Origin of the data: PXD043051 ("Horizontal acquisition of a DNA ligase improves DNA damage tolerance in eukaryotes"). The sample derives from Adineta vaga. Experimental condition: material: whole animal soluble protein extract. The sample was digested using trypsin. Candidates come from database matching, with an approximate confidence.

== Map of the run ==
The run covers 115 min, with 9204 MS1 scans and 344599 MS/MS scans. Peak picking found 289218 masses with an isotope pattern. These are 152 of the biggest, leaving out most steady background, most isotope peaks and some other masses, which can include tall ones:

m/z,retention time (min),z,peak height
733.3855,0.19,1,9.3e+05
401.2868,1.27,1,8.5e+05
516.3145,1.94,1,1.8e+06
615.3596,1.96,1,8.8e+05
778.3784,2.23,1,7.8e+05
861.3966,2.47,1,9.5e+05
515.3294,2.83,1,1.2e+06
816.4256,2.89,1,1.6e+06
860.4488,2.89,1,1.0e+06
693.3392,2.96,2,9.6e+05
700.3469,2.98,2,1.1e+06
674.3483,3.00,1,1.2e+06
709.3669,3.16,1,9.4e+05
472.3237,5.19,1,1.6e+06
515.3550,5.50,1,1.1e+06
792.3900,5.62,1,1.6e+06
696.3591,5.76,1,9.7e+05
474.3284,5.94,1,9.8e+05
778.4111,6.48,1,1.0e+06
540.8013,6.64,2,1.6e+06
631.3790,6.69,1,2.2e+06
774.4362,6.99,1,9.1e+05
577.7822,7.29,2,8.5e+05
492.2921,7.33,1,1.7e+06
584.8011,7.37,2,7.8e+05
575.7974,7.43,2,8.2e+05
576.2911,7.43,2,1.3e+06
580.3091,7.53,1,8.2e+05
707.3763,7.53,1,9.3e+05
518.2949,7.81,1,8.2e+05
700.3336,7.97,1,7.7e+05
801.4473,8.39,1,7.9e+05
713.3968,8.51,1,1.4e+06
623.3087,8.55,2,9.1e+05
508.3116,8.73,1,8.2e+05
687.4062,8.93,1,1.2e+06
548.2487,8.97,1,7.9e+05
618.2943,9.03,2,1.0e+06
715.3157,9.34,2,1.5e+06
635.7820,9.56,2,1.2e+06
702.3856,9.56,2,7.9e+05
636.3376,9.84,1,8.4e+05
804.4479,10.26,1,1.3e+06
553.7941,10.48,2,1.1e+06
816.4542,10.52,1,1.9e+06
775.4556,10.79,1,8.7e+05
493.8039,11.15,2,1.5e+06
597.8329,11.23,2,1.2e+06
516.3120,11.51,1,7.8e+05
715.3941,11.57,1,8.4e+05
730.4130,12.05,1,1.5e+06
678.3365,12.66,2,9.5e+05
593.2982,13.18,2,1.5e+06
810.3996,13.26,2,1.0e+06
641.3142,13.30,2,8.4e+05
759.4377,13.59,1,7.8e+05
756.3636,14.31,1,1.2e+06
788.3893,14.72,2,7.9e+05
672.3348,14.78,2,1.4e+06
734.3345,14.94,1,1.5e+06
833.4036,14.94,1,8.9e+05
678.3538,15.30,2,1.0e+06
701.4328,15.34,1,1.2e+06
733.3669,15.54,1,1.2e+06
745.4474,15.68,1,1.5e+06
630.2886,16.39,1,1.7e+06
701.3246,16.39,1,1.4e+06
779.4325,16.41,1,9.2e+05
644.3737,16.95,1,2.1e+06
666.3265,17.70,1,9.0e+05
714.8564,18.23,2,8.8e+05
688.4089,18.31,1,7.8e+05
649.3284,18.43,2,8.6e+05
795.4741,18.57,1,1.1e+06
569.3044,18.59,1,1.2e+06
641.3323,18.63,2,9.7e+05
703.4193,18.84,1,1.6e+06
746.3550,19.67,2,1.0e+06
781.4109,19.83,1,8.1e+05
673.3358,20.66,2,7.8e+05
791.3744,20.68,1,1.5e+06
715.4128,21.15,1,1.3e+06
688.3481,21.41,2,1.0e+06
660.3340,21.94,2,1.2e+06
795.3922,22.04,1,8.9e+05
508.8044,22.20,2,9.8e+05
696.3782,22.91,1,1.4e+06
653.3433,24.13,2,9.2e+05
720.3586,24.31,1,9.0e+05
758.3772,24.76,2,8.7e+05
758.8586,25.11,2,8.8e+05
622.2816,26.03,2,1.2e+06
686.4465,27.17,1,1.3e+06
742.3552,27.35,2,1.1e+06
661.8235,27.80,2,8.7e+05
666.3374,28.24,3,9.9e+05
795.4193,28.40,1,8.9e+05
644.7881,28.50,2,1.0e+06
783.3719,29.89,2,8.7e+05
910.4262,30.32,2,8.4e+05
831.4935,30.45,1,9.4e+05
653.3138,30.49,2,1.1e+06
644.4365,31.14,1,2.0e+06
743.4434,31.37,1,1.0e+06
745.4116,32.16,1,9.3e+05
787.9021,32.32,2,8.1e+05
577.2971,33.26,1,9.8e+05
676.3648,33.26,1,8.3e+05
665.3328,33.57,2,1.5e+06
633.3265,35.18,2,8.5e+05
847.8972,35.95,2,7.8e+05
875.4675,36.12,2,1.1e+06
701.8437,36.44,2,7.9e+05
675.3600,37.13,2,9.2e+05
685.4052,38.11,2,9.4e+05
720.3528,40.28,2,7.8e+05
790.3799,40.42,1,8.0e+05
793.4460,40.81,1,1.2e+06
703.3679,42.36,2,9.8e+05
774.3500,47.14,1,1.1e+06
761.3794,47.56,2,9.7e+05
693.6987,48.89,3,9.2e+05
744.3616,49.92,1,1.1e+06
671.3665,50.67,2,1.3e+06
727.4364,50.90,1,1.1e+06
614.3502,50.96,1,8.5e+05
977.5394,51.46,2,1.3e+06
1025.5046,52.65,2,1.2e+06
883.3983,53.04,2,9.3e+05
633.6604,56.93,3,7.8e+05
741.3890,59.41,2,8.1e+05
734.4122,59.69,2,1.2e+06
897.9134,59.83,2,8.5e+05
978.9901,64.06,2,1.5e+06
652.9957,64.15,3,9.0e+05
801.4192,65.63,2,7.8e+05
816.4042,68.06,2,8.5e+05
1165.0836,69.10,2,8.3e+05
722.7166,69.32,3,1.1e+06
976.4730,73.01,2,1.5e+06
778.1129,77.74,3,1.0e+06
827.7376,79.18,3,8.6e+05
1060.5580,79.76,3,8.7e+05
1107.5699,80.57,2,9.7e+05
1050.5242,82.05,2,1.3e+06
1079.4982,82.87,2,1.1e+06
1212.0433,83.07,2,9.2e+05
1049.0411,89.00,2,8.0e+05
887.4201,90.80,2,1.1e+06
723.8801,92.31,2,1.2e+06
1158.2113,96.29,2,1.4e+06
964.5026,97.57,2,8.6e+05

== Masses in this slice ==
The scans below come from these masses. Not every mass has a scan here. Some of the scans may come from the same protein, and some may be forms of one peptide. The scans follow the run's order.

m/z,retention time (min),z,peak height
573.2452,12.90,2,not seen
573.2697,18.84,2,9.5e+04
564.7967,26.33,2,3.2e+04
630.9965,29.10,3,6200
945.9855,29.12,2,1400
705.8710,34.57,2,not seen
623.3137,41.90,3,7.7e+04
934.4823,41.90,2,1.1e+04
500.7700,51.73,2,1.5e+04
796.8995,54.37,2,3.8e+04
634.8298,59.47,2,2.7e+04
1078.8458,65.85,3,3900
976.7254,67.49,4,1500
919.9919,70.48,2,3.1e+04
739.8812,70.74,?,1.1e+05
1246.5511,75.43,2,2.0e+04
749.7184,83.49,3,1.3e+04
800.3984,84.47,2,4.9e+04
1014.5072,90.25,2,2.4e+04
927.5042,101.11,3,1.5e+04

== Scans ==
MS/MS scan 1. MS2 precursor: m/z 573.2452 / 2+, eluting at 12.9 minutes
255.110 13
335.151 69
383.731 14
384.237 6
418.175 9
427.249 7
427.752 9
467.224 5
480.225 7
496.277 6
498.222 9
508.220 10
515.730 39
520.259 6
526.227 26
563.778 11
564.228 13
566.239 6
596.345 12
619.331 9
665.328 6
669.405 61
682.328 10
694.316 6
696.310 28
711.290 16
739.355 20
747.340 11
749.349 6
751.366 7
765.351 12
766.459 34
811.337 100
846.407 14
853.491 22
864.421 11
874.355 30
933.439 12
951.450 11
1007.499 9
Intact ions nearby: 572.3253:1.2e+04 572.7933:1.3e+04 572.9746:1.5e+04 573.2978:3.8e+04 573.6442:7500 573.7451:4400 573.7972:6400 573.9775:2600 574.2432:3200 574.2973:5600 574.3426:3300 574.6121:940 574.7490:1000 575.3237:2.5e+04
Top candidate: DRYFNDC[+57.0215]R
Match probability: 99%
From: dTDP-D-glucose 4,6-dehydratase (EDS130_LOCUS8123, A0A813XBE7, Adineta ricciae)
What each peak is:
b(2)-NH3	255.11
y(2)	335.15
b(3)-NH3	418.18
y(7) 2+	515.73
y(4)	564.23
b(5)	696.31
y(5)	711.29
b(6)	811.34
y(6)	874.36

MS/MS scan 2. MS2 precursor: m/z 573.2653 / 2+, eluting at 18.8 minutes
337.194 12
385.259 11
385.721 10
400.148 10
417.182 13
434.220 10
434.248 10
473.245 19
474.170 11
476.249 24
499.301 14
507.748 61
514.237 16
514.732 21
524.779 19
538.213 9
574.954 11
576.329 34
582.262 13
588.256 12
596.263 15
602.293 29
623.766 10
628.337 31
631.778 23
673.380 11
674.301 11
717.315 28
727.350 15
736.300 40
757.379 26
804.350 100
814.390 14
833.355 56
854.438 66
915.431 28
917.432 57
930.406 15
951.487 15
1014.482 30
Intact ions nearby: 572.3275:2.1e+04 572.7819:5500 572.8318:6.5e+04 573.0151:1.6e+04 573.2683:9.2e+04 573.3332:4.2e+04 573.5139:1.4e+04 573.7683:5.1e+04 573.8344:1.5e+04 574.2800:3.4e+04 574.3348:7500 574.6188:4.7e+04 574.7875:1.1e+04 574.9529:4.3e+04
Top candidate: not identified

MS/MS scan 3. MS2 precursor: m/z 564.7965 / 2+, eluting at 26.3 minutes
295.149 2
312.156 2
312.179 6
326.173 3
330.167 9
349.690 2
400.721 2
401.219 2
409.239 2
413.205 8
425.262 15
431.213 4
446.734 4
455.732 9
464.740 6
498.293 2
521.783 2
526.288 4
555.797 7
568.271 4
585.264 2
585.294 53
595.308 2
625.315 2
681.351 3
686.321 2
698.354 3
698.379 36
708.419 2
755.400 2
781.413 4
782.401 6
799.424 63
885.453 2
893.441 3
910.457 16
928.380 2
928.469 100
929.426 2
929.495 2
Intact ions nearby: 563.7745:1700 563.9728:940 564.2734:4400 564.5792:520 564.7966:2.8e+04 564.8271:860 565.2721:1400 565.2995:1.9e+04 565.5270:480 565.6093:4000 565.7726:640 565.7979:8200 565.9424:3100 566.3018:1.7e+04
Top candidate: SIETIC[+57.0215]IHR
Match probability: 99%
From: a variant or close relative of dTDP-D-glucose 4,6-dehydratase (EDS130_LOCUS8123, A0A813XBE7, Adineta ricciae)
What each peak is:
y(2)-NH3	295.15
b(3)-H2O	312.16
y(2)	312.18
b(3)	330.17
y(5) 2+	349.69
b(4)-H2O	413.21
y(3)	425.26
b(4)	431.21
y(7)-H2O 2+	455.73
y(7) 2+	464.74
b(5)-H2O	526.29
parent-H2O 2+	555.80
y(4)-NH3	568.27
y(4)	585.29
y(5)-NH3	681.35
b(6)-H2O	686.32
y(5)	698.38
y(6)-H2O	781.41
y(6)-NH3	782.40
y(6)	799.42
y(7)-H2O	910.46
y(7)	928.47

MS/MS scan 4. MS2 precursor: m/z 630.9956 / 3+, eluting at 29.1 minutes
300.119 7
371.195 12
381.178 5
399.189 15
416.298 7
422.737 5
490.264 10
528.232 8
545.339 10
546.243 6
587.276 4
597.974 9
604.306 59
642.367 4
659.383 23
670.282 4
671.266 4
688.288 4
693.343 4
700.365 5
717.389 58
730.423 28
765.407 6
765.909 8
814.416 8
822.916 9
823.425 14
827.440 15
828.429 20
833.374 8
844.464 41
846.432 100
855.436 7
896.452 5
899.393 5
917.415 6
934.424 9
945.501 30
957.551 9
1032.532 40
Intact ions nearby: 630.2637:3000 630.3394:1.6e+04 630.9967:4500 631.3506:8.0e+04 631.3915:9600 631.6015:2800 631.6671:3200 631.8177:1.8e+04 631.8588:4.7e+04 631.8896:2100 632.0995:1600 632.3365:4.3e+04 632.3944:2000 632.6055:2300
Top candidate: VFDKDGNGTINANELKR
Match probability: 99%
From: Uncharacterized protein (EDS130_LOCUS13862, A0A814FBM4, Adineta ricciae)
What each peak is:
y(3)	416.30
y(7) 2+	422.74
b(4)	490.26
y(4)	545.34
b(5)-H2O	587.28
y(16) 3+	597.97
y(5)-NH3	642.37
y(5)	659.38
y(6)	730.42
y(14) 2+	765.41
y(14) 2+ 13C	765.91
y(15)-NH3 2+	814.42
y(15) 2+	822.92
y(7)-NH3	827.44
b(8)	833.37
y(7)	844.46
y(16) 2+	896.45
b(9)-NH3	917.42
b(9)	934.42
y(8)	957.55
Further peaks fit a co-eluting peptide: ETSVEINESVR/2 at m/z 631.82, with b(5) 546.24, y(5) 604.31, y(6) 717.39, y(7) 846.43, y(8) 945.50, y(9) 1032.53

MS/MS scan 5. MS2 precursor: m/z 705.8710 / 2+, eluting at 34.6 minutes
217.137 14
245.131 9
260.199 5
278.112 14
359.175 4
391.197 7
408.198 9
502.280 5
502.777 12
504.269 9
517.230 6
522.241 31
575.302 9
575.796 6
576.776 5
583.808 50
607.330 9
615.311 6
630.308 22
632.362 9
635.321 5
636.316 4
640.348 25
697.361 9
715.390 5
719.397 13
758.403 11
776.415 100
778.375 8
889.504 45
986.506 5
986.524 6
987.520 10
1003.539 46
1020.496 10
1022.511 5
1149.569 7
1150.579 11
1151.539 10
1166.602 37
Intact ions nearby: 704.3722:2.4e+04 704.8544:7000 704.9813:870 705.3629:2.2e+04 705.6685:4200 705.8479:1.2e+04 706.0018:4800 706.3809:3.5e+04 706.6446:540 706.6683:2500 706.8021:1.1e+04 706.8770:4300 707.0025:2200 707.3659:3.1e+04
Top candidate: MIYNIGSKDEIK
Match probability: 99%
From: dTDP-D-glucose 4,6-dehydratase (EDS130_LOCUS8123, A0A813XBE7, Adineta ricciae)
What each peak is:
a(2)	217.14
b(2)	245.13
y(2)	260.20
internal YN	278.11
internal IYN	391.20
b(3)	408.20
y(9) 2+	502.28
y(4)	504.27
b(4)	522.24
y(10)-NH3 2+	575.30
y(10) 2+	583.81
a(5)	607.33
y(5)	632.36
b(5)	635.32
y(11) 2+	640.35
parent-NH3 2+	697.36
y(6)	719.40
y(7)-H2O	758.40
y(7)	776.42
y(8)	889.50
y(9)-NH3	986.52
y(9)	1003.54
b(9)	1022.51
y(10)-NH3	1149.57
b(10)	1151.54
y(10)	1166.60

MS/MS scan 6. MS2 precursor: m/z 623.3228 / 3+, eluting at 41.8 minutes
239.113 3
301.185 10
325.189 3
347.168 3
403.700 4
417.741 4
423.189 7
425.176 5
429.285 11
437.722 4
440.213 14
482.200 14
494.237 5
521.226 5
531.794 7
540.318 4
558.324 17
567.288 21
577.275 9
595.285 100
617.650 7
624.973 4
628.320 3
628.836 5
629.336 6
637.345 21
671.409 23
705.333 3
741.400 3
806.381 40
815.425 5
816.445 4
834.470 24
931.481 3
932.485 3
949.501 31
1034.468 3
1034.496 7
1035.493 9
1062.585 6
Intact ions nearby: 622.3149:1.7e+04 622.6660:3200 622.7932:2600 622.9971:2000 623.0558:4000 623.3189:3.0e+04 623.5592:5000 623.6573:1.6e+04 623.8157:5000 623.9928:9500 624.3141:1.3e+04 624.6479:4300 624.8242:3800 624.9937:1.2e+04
Top candidate: THGEGIPNIDYLEKPGK
Match probability: 99%
From: dTDP-D-glucose 4,6-dehydratase (EDS130_LOCUS8123, A0A813XBE7, Adineta ricciae)
What each peak is:
b(2)	239.11
y(3)	301.19
internal IPN	325.19
b(8) 2+	403.70
y(7) 2+	417.74
b(4)	425.18
y(4)	429.29
internal PNID	440.21
b(5)	482.20
internal DYLE	521.23
y(9) 2+	531.79
y(5)-H2O	540.32
y(5)	558.32
a(6)	567.29
b(6)-H2O	577.28
b(6)	595.29
parent-NH3 3+	617.65
y(11)-NH3 2+	628.84
y(11)-NH3 2+ 13C	629.34
y(11) 2+	637.35
y(6)	671.41
b(8)	806.38
y(15) 2+	815.43
y(7)	834.47
y(8)-H2O	931.48
y(8)-NH3	932.49
y(8)	949.50
b(10)	1034.50
b(10) 13C	1035.49
y(9)	1062.59

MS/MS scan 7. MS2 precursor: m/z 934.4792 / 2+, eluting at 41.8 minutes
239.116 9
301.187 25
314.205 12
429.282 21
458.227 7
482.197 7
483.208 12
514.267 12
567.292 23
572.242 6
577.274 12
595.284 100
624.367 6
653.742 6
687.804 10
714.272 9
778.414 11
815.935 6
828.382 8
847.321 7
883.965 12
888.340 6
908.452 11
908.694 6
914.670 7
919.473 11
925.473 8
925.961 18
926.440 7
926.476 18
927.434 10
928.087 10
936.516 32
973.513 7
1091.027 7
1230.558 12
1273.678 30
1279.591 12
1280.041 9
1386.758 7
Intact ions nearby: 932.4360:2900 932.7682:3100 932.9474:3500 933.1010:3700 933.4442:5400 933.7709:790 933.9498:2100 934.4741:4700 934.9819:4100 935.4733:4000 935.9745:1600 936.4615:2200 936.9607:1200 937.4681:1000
Same neutral mass as scan 6, at another charge and at about the same time. Shared peaks include that scan's b(2), b(5), b(6), y(3) and y(4).
Top candidate: THGEGIPNIDYLEKPGK
Match probability: 90%
From: dTDP-D-glucose 4,6-dehydratase (EDS130_LOCUS8123, A0A813XBE7, Adineta ricciae)
What each peak is:
b(2)	239.12
y(3)	301.19
y(4)	429.28
b(5)	482.20
a(6)	567.29
b(6)-H2O	577.27
b(6)	595.28
y(14)-NH3 2+	778.41
y(16) 2+	883.97
b(9)	919.47
parent-H2O 2+	925.47
parent-NH3 2+	925.96
y(11)	1273.68
y(12)	1386.76

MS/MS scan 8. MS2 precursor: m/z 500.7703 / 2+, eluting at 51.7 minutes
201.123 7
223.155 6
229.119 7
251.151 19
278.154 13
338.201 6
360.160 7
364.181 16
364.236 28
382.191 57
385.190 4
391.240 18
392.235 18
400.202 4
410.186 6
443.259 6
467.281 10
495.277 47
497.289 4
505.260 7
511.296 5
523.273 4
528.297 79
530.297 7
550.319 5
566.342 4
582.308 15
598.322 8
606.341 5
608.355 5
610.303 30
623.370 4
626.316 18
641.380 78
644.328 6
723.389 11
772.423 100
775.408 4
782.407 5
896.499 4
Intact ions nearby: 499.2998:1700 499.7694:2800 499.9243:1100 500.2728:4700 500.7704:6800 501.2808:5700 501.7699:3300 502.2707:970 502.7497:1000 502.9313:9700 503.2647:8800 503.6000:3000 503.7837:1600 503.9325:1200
Top candidate: DLMLHLMK
Match probability: 99%
From: dTDP-D-glucose 4,6-dehydratase (EDS130_LOCUS8123, A0A813XBE7, Adineta ricciae)
What each peak is:
a(2)	201.12
internal LH-CO	223.16
b(2)	229.12
internal LH	251.15
y(2)	278.15
b(3)	360.16
internal LHL	364.24
internal MLH	382.19
y(3)	391.24
y(7) 2+	443.26
internal LMLH	495.28
y(4)	528.30
a(5)	582.31
b(5)	610.30
y(5)	641.38
b(6)	723.39
y(6)	772.42

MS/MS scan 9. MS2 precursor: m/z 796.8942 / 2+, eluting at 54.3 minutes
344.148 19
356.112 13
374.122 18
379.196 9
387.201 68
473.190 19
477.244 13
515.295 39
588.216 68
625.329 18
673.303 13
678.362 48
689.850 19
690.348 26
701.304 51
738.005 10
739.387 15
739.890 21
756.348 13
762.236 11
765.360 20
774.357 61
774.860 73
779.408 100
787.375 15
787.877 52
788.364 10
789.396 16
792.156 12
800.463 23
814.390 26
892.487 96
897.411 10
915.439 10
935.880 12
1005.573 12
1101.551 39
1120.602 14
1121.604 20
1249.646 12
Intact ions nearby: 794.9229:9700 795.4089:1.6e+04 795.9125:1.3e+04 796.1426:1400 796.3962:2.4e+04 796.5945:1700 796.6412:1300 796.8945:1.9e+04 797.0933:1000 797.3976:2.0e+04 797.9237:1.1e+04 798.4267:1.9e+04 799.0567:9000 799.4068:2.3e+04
Top candidate: DVEEDILTYKPDR
Match probability: 99%
From: dTDP-D-glucose 4,6-dehydratase (EDS130_LOCUS8123, A0A813XBE7, Adineta ricciae)
What each peak is:
b(3)	344.15
internal EED-H2O	356.11
internal EED	374.12
y(3)	387.20
b(4)	473.19
y(4)	515.30
b(5)	588.22
y(10) 2+	625.33
a(6)	673.30
y(5)	678.36
y(11) 2+	689.85
y(11) 2+ 13C	690.35
b(6)	701.30
y(12) 2+	739.39
y(12) 2+ 13C	739.89
y(6)	779.41
b(7)	814.39
y(7)	892.49
b(8)-H2O	897.41
b(8)	915.44
y(8)	1005.57
y(9)	1120.60
y(10)	1249.65

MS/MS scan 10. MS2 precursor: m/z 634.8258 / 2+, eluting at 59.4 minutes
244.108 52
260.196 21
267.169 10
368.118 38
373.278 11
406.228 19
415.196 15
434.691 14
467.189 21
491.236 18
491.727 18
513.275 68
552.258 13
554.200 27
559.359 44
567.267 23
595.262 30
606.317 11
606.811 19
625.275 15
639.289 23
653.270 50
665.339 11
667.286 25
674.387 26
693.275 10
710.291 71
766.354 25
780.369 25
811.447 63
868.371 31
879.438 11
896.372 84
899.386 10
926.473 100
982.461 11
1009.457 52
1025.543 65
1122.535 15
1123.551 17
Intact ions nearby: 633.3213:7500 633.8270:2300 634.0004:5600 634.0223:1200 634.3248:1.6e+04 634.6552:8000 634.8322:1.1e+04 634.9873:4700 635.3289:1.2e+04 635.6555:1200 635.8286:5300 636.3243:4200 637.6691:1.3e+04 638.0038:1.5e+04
Top candidate: GWVDHDWILK
Match probability: 99%
From: dTDP-D-glucose 4,6-dehydratase (EDS130_LOCUS8123, A0A813XBE7, Adineta ricciae)
What each peak is:
b(2)	244.11
y(2)	260.20
internal DHD	368.12
y(3)	373.28
y(6) 2+	406.23
internal DWI	415.20
internal VDHD	467.19
y(8) 2+	513.28
internal HDWI	552.26
internal DHDW	554.20
y(4)	559.36
a(5)	567.27
b(5)	595.26
y(9) 2+	606.32
y(5)	674.39
b(6)	710.29
y(6)	811.45
a(7)	868.37
b(7)	896.37
y(7)	926.47
b(8)	1009.46
y(8)	1025.54
b(9)	1122.54

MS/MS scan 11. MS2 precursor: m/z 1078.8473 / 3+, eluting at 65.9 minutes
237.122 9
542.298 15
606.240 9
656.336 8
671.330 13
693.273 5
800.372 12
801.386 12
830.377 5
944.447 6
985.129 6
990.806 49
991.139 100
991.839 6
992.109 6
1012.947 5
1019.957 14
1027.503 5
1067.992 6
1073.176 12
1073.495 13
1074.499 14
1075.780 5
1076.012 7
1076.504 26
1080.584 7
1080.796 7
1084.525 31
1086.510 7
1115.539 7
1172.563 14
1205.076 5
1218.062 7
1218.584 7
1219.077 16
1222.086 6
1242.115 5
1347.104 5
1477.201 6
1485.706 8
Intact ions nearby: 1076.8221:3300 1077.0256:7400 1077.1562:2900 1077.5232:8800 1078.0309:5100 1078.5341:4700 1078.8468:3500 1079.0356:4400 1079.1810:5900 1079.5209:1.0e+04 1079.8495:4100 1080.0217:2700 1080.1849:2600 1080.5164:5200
Top candidate: TYPEDSVINVDKLDTC[+57.0215]SNIGNVEQ[+0.9840]PNSPK
Match probability: 85%
Other candidates: anything else [15%]
From: dTDP-D-glucose 4,6-dehydratase (EDS130_LOCUS8123, A0A813XBE7, Adineta ricciae)
What each peak is:
a(2)	237.12
y(5)	542.30
b(5)	606.24
y(6)	671.33
b(6)	693.27
y(7)	800.37
y(27) 3+	990.81
y(27) 3+ 13C	991.14
parent-NH3 3+	1073.18
b(19)-NH3 2+	1074.50
b(22) 2+	1218.06
y(22) 2+	1222.09
b(24) 2+	1347.10
y(27)-NH3 2+	1477.20
y(27) 2+	1485.71

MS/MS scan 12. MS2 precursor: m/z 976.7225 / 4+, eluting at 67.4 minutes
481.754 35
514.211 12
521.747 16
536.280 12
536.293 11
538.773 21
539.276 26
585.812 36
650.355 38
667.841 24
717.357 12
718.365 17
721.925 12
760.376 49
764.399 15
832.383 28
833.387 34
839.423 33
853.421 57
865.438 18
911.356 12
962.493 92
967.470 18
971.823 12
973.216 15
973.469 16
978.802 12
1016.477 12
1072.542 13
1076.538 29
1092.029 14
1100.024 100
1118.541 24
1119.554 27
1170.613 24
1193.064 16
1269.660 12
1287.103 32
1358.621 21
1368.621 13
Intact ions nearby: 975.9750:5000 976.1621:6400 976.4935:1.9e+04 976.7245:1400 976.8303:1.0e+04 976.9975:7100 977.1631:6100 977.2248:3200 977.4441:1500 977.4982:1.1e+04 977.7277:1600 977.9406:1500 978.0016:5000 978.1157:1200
Top candidate: KFIHISTDEVYGEWPAGSC[+57.0215]HETAVLNPTNPYAATK
Match probability: 90%
From: dTDP-D-glucose 4,6-dehydratase (EDS130_LOCUS8123, A0A813XBE7, Adineta ricciae)
What each peak is:
y(9) 2+	481.75
b(9) 2+	536.28
y(10) 2+	538.77
y(10) 2+ 13C	539.28
b(10) 2+	585.81
y(6)	650.36
b(13) 2+	760.38
y(7)	764.40
b(14) 2+	853.42
y(8)	865.44
y(9)	962.49
y(10)	1076.54
y(21) 2+	1100.02
b(10)	1170.61
y(22) 2+	1193.06
y(25)-H2O 2+	1358.62

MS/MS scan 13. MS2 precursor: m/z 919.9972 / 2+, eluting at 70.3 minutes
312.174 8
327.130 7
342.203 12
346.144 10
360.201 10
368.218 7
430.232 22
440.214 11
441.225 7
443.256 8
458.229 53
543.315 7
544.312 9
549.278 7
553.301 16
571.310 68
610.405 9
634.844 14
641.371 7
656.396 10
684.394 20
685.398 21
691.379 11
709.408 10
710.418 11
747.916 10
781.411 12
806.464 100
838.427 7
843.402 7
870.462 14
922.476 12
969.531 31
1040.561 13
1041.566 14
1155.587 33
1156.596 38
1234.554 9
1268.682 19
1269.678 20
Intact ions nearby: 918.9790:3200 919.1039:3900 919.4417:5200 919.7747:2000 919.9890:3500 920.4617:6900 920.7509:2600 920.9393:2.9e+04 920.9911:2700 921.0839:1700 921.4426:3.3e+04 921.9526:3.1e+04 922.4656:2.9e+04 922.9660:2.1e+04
Top candidate: GATDLLIDAYPHVINAR
Match probability: 99%
From: dTDP-D-glucose 4,6-dehydratase (EDS130_LOCUS8123, A0A813XBE7, Adineta ricciae)
What each peak is:
b(4)-H2O	327.13
internal DLL	342.20
y(3)	360.20
a(5)	430.23
b(5)-H2O	440.21
b(5)	458.23
a(6)	543.32
b(6)-H2O	553.30
b(6)	571.31
y(11) 2+	634.84
a(7)	656.40
b(7)	684.39
y(12) 2+	691.38
y(6)	709.41
y(13) 2+	747.92
b(8)-H2O	781.41
y(7)	806.46
b(9)	870.46
y(8)	969.53
y(9)	1040.56
y(9) 13C	1041.57
y(10)	1155.59
y(10) 13C	1156.60
y(11)	1268.68
y(11) 13C	1269.68

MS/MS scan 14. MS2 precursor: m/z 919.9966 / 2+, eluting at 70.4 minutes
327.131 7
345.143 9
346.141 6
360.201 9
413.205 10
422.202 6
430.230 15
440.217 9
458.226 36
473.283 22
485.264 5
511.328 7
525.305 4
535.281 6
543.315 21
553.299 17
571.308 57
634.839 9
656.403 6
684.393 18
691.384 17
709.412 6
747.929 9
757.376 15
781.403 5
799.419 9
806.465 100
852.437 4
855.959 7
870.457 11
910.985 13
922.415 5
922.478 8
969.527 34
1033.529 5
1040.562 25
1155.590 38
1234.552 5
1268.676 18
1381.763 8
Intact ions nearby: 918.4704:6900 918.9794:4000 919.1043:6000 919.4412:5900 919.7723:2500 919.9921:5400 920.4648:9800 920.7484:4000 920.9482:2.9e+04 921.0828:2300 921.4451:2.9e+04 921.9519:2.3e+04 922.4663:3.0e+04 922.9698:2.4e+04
Same precursor as scan 13 and at about the same time. The peaks in common include scan 13's y(7), y(8), y(9), y(10), y(11), y(11) 2+, y(12) 2+ and y(13) 2+.
Top candidate: GATDLLIDAYPHVINAR
Match probability: 99%
From: dTDP-D-glucose 4,6-dehydratase (EDS130_LOCUS8123, A0A813XBE7, Adineta ricciae)
What each peak is:
b(4)-H2O	327.13
b(4)	345.14
y(3)	360.20
a(5)	430.23
b(5)-H2O	440.22
b(5)	458.23
y(4)	473.28
y(8) 2+	485.26
a(6)	543.32
b(6)-H2O	553.30
b(6)	571.31
y(11) 2+	634.84
b(7)	684.39
y(12) 2+	691.38
y(6)	709.41
y(13) 2+	747.93
b(8)-H2O	781.40
b(8)	799.42
y(7)	806.47
b(9)-H2O	852.44
y(15) 2+	855.96
b(9)	870.46
parent-H2O 2+	910.99
y(8)	969.53
b(10)	1033.53
y(9)	1040.56
y(10)	1155.59
y(11)	1268.68
y(12)	1381.76

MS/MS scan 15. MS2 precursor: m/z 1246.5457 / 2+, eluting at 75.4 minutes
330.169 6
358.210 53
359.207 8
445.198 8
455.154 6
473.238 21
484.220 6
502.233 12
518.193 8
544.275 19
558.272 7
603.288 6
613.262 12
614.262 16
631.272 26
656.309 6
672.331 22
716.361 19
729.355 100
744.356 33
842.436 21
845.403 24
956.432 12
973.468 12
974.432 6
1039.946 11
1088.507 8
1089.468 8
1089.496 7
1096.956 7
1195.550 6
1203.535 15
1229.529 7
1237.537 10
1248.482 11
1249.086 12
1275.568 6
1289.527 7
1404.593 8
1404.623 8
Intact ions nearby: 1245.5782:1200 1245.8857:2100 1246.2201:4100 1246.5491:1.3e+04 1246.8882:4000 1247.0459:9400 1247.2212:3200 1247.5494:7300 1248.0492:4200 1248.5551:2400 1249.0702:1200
Top candidate: LWDSELTEDEADDMIGQADPNK
Match probability: 99%
From: Uncharacterized protein (EDS130_LOCUS13862, A0A814FBM4, Adineta ricciae)
What each peak is:
internal SEL	330.17
y(3)	358.21
y(4)	473.24
b(4)-H2O	484.22
b(4)	502.23
y(5)	544.28
b(5)-H2O	613.26
b(5)	631.27
y(6)	672.33
a(6)	716.36
y(7)	729.36
b(6)	744.36
y(8)	842.44
b(7)	845.40
b(8)-H2O	956.43
y(9)	973.47
b(8)	974.43
y(10)	1088.51
b(9)	1089.47
y(20) 2+	1096.96
y(11)	1203.54
parent-H2O 2+	1237.54
b(12)	1404.59

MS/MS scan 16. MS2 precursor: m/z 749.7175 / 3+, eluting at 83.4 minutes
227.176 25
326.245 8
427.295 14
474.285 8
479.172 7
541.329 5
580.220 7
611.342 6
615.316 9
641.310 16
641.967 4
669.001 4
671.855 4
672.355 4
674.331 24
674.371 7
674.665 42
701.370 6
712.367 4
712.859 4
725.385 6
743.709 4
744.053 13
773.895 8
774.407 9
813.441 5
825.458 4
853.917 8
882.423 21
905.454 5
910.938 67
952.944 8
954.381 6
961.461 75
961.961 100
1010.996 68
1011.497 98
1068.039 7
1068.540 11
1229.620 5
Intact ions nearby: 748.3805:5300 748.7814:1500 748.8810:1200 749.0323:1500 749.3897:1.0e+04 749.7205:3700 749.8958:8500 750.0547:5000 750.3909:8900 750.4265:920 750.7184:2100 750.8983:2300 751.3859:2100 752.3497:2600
Top candidate: LLVTGGC[+57.0215]GFIGSNFVNHWLR
Match probability: 99%
From: dTDP-D-glucose 4,6-dehydratase (EDS130_LOCUS8123, A0A813XBE7, Adineta ricciae)
What each peak is:
b(2)	227.18
b(3)	326.25
b(4)	427.30
y(3)	474.29
y(4)	611.34
y(10) 2+	615.32
y(17) 3+	641.31
y(11) 2+	671.86
y(11) 2+ 13C	672.36
y(18) 3+	674.33
y(18) 3+ 13C	674.67
b(7)	701.37
y(5)	725.39
parent-NH3 3+	744.05
y(13) 2+	773.90
y(14) 2+	853.92
y(15) 2+	882.42
b(9)	905.45
y(16) 2+	910.94
y(17)-NH3 2+	952.94
y(17) 2+	961.46
y(17) 2+ 13C	961.96
y(18) 2+	1011.00
y(18) 2+ 13C	1011.50
y(8)-NH3	1068.54
y(10)	1229.62

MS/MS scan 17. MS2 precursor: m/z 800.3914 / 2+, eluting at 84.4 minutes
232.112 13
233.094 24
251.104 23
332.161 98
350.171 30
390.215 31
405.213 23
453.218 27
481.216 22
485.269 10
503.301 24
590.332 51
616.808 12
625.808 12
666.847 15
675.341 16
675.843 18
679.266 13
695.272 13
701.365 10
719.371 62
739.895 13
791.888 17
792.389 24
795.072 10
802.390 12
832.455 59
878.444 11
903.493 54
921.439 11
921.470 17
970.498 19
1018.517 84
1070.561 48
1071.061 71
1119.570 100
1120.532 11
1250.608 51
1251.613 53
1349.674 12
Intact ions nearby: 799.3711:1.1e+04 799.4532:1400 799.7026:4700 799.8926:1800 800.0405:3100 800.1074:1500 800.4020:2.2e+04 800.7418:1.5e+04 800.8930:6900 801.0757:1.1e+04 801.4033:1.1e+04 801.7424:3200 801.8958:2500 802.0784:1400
Top candidate: YSVMTDALESLGWK
Match probability: 99%
From: a variant or close relative of dTDP-D-glucose 4,6-dehydratase (EDS130_LOCUS8123, A0A813XBE7, Adineta ricciae)
What each peak is:
b(2)-H2O	233.09
b(2)	251.10
b(3)-H2O	332.16
b(3)	350.17
y(3)	390.22
a(4)	453.22
b(4)	481.22
y(4)	503.30
y(5)	590.33
y(11)-H2O 2+	616.81
y(11) 2+	625.81
y(12) 2+	675.34
y(12) 2+ 13C	675.84
b(6)-H2O	679.27
y(6)-H2O	701.37
y(6)	719.37
parent-NH3 2+	791.89
parent-NH3 2+ 13C	792.39
y(7)	832.46
y(8)	903.49
y(9)	1018.52
y(10)	1119.57
y(11)	1250.61
y(11) 13C	1251.61
y(12)	1349.67

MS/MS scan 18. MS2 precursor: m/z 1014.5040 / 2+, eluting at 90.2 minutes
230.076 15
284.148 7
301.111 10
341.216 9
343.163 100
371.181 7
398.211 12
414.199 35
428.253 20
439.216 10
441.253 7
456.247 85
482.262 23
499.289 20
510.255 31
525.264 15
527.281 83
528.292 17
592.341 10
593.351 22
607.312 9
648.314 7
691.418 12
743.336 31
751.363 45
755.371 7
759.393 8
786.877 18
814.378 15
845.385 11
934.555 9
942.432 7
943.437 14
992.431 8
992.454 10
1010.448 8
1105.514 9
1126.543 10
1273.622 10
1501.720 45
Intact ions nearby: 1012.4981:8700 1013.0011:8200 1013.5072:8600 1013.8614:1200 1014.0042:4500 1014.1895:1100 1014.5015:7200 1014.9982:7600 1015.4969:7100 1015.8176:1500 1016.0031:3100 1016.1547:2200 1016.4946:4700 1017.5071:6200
Top candidate: DNLLAPMFIAQASMQYSK
Match probability: 99%
From: dTDP-D-glucose 4,6-dehydratase (EDS130_LOCUS8123, A0A813XBE7, Adineta ricciae)
What each peak is:
b(2)	230.08
internal NLL	341.22
b(3)	343.16
b(4)-NH3	439.22
b(4)	456.25
a(5)	499.29
b(5)-NH3	510.26
y(4)	525.26
b(5)	527.28
b(6)-NH3	607.31
y(6)	743.34
y(13) 2+	751.36
b(7)	755.37
y(14) 2+	786.88
y(7)	814.38
y(8)	942.43
y(10)	1126.54
y(11)	1273.62
y(13)	1501.72

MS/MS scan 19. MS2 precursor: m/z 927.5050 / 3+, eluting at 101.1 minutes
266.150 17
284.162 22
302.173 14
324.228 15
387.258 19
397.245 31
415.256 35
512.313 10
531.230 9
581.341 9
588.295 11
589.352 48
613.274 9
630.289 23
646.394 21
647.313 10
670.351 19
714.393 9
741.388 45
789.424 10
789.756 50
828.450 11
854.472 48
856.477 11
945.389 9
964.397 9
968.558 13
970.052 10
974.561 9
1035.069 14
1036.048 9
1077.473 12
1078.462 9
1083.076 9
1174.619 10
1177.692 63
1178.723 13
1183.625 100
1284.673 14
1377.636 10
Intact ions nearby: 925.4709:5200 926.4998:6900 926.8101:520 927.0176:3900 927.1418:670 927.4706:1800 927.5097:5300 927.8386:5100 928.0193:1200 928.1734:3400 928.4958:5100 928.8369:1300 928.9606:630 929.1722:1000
Top candidate: ITSLPNSMTVMSDILPILLALTHDGK
Match probability: 90%
From: dTDP-D-glucose 4,6-dehydratase (EDS130_LOCUS8123, A0A813XBE7, Adineta ricciae)
What each peak is:
b(3)-H2O	284.16
b(3)	302.17
internal ILP	324.23
a(4)	387.26
b(4)-H2O	397.25
b(4)	415.26
b(5)	512.31
y(11) 2+	589.35
internal PNSMTV	630.29
y(6)	670.35
y(7)	741.39
y(8)	854.47
y(22)-H2O 2+	1174.62
y(11)	1177.69
y(22) 2+	1183.63
b(13)	1377.64

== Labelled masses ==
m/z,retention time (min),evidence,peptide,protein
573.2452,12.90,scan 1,DRYFNDC[+57.0215]R,"dTDP-D-glucose 4,6-dehydratase (A0A813XBE7)"
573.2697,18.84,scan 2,unknown,-
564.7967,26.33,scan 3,SIETIC[+57.0215]IHR,"a variant or close relative of dTDP-D-glucose 4,6-dehydratase (A0A813XBE7)"
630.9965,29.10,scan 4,VFDKDGNGTINANELKR,Uncharacterized protein (A0A814FBM4)
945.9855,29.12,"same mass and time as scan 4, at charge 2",VFDKDGNGTINANELKR,Uncharacterized protein (A0A814FBM4)
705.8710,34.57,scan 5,MIYNIGSKDEIK,"dTDP-D-glucose 4,6-dehydratase (A0A813XBE7)"
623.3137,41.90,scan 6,THGEGIPNIDYLEKPGK,"dTDP-D-glucose 4,6-dehydratase (A0A813XBE7)"
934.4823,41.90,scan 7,THGEGIPNIDYLEKPGK,"dTDP-D-glucose 4,6-dehydratase (A0A813XBE7)"
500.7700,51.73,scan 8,DLMLHLMK,"dTDP-D-glucose 4,6-dehydratase (A0A813XBE7)"
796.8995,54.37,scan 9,DVEEDILTYKPDR,"dTDP-D-glucose 4,6-dehydratase (A0A813XBE7)"
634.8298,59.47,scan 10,GWVDHDWILK,"dTDP-D-glucose 4,6-dehydratase (A0A813XBE7)"
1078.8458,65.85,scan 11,TYPEDSVINVDKLDTC[+57.0215]SNIGNVEQ[+0.9840]PNSPK,"dTDP-D-glucose 4,6-dehydratase (A0A813XBE7)"
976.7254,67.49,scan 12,KFIHISTDEVYGEWPAGSC[+57.0215]HETAVLNPTNPYAATK,"dTDP-D-glucose 4,6-dehydratase (A0A813XBE7)"
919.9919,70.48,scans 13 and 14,GATDLLIDAYPHVINAR,"dTDP-D-glucose 4,6-dehydratase (A0A813XBE7)"
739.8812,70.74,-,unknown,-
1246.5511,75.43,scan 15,LWDSELTEDEADDMIGQADPNK,Uncharacterized protein (A0A814FBM4)
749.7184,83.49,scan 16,LLVTGGC[+57.0215]GFIGSNFVNHWLR,"dTDP-D-glucose 4,6-dehydratase (A0A813XBE7)"
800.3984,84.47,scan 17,YSVMTDALESLGWK,"a variant or close relative of dTDP-D-glucose 4,6-dehydratase (A0A813XBE7)"
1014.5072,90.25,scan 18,DNLLAPMFIAQASMQYSK,"dTDP-D-glucose 4,6-dehydratase (A0A813XBE7)"
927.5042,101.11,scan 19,ITSLPNSMTVMSDILPILLALTHDGK,"dTDP-D-glucose 4,6-dehydratase (A0A813XBE7)"

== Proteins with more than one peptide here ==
- Scans 1, 3, 5, 6, 7, 8, 9, 10, 11, 12, 13, 14, 16, 17, 18 and 19: 14 peptides of dTDP-D-glucose 4,6-dehydratase (EDS130_LOCUS8123, A0A813XBE7, Adineta ricciae) or of its close relatives.
- Scans 4 and 15: 2 peptides of Uncharacterized protein (EDS130_LOCUS13862, A0A814FBM4, Adineta ricciae). These scans cover residues 829-845 and 849-870 of its 886 residues.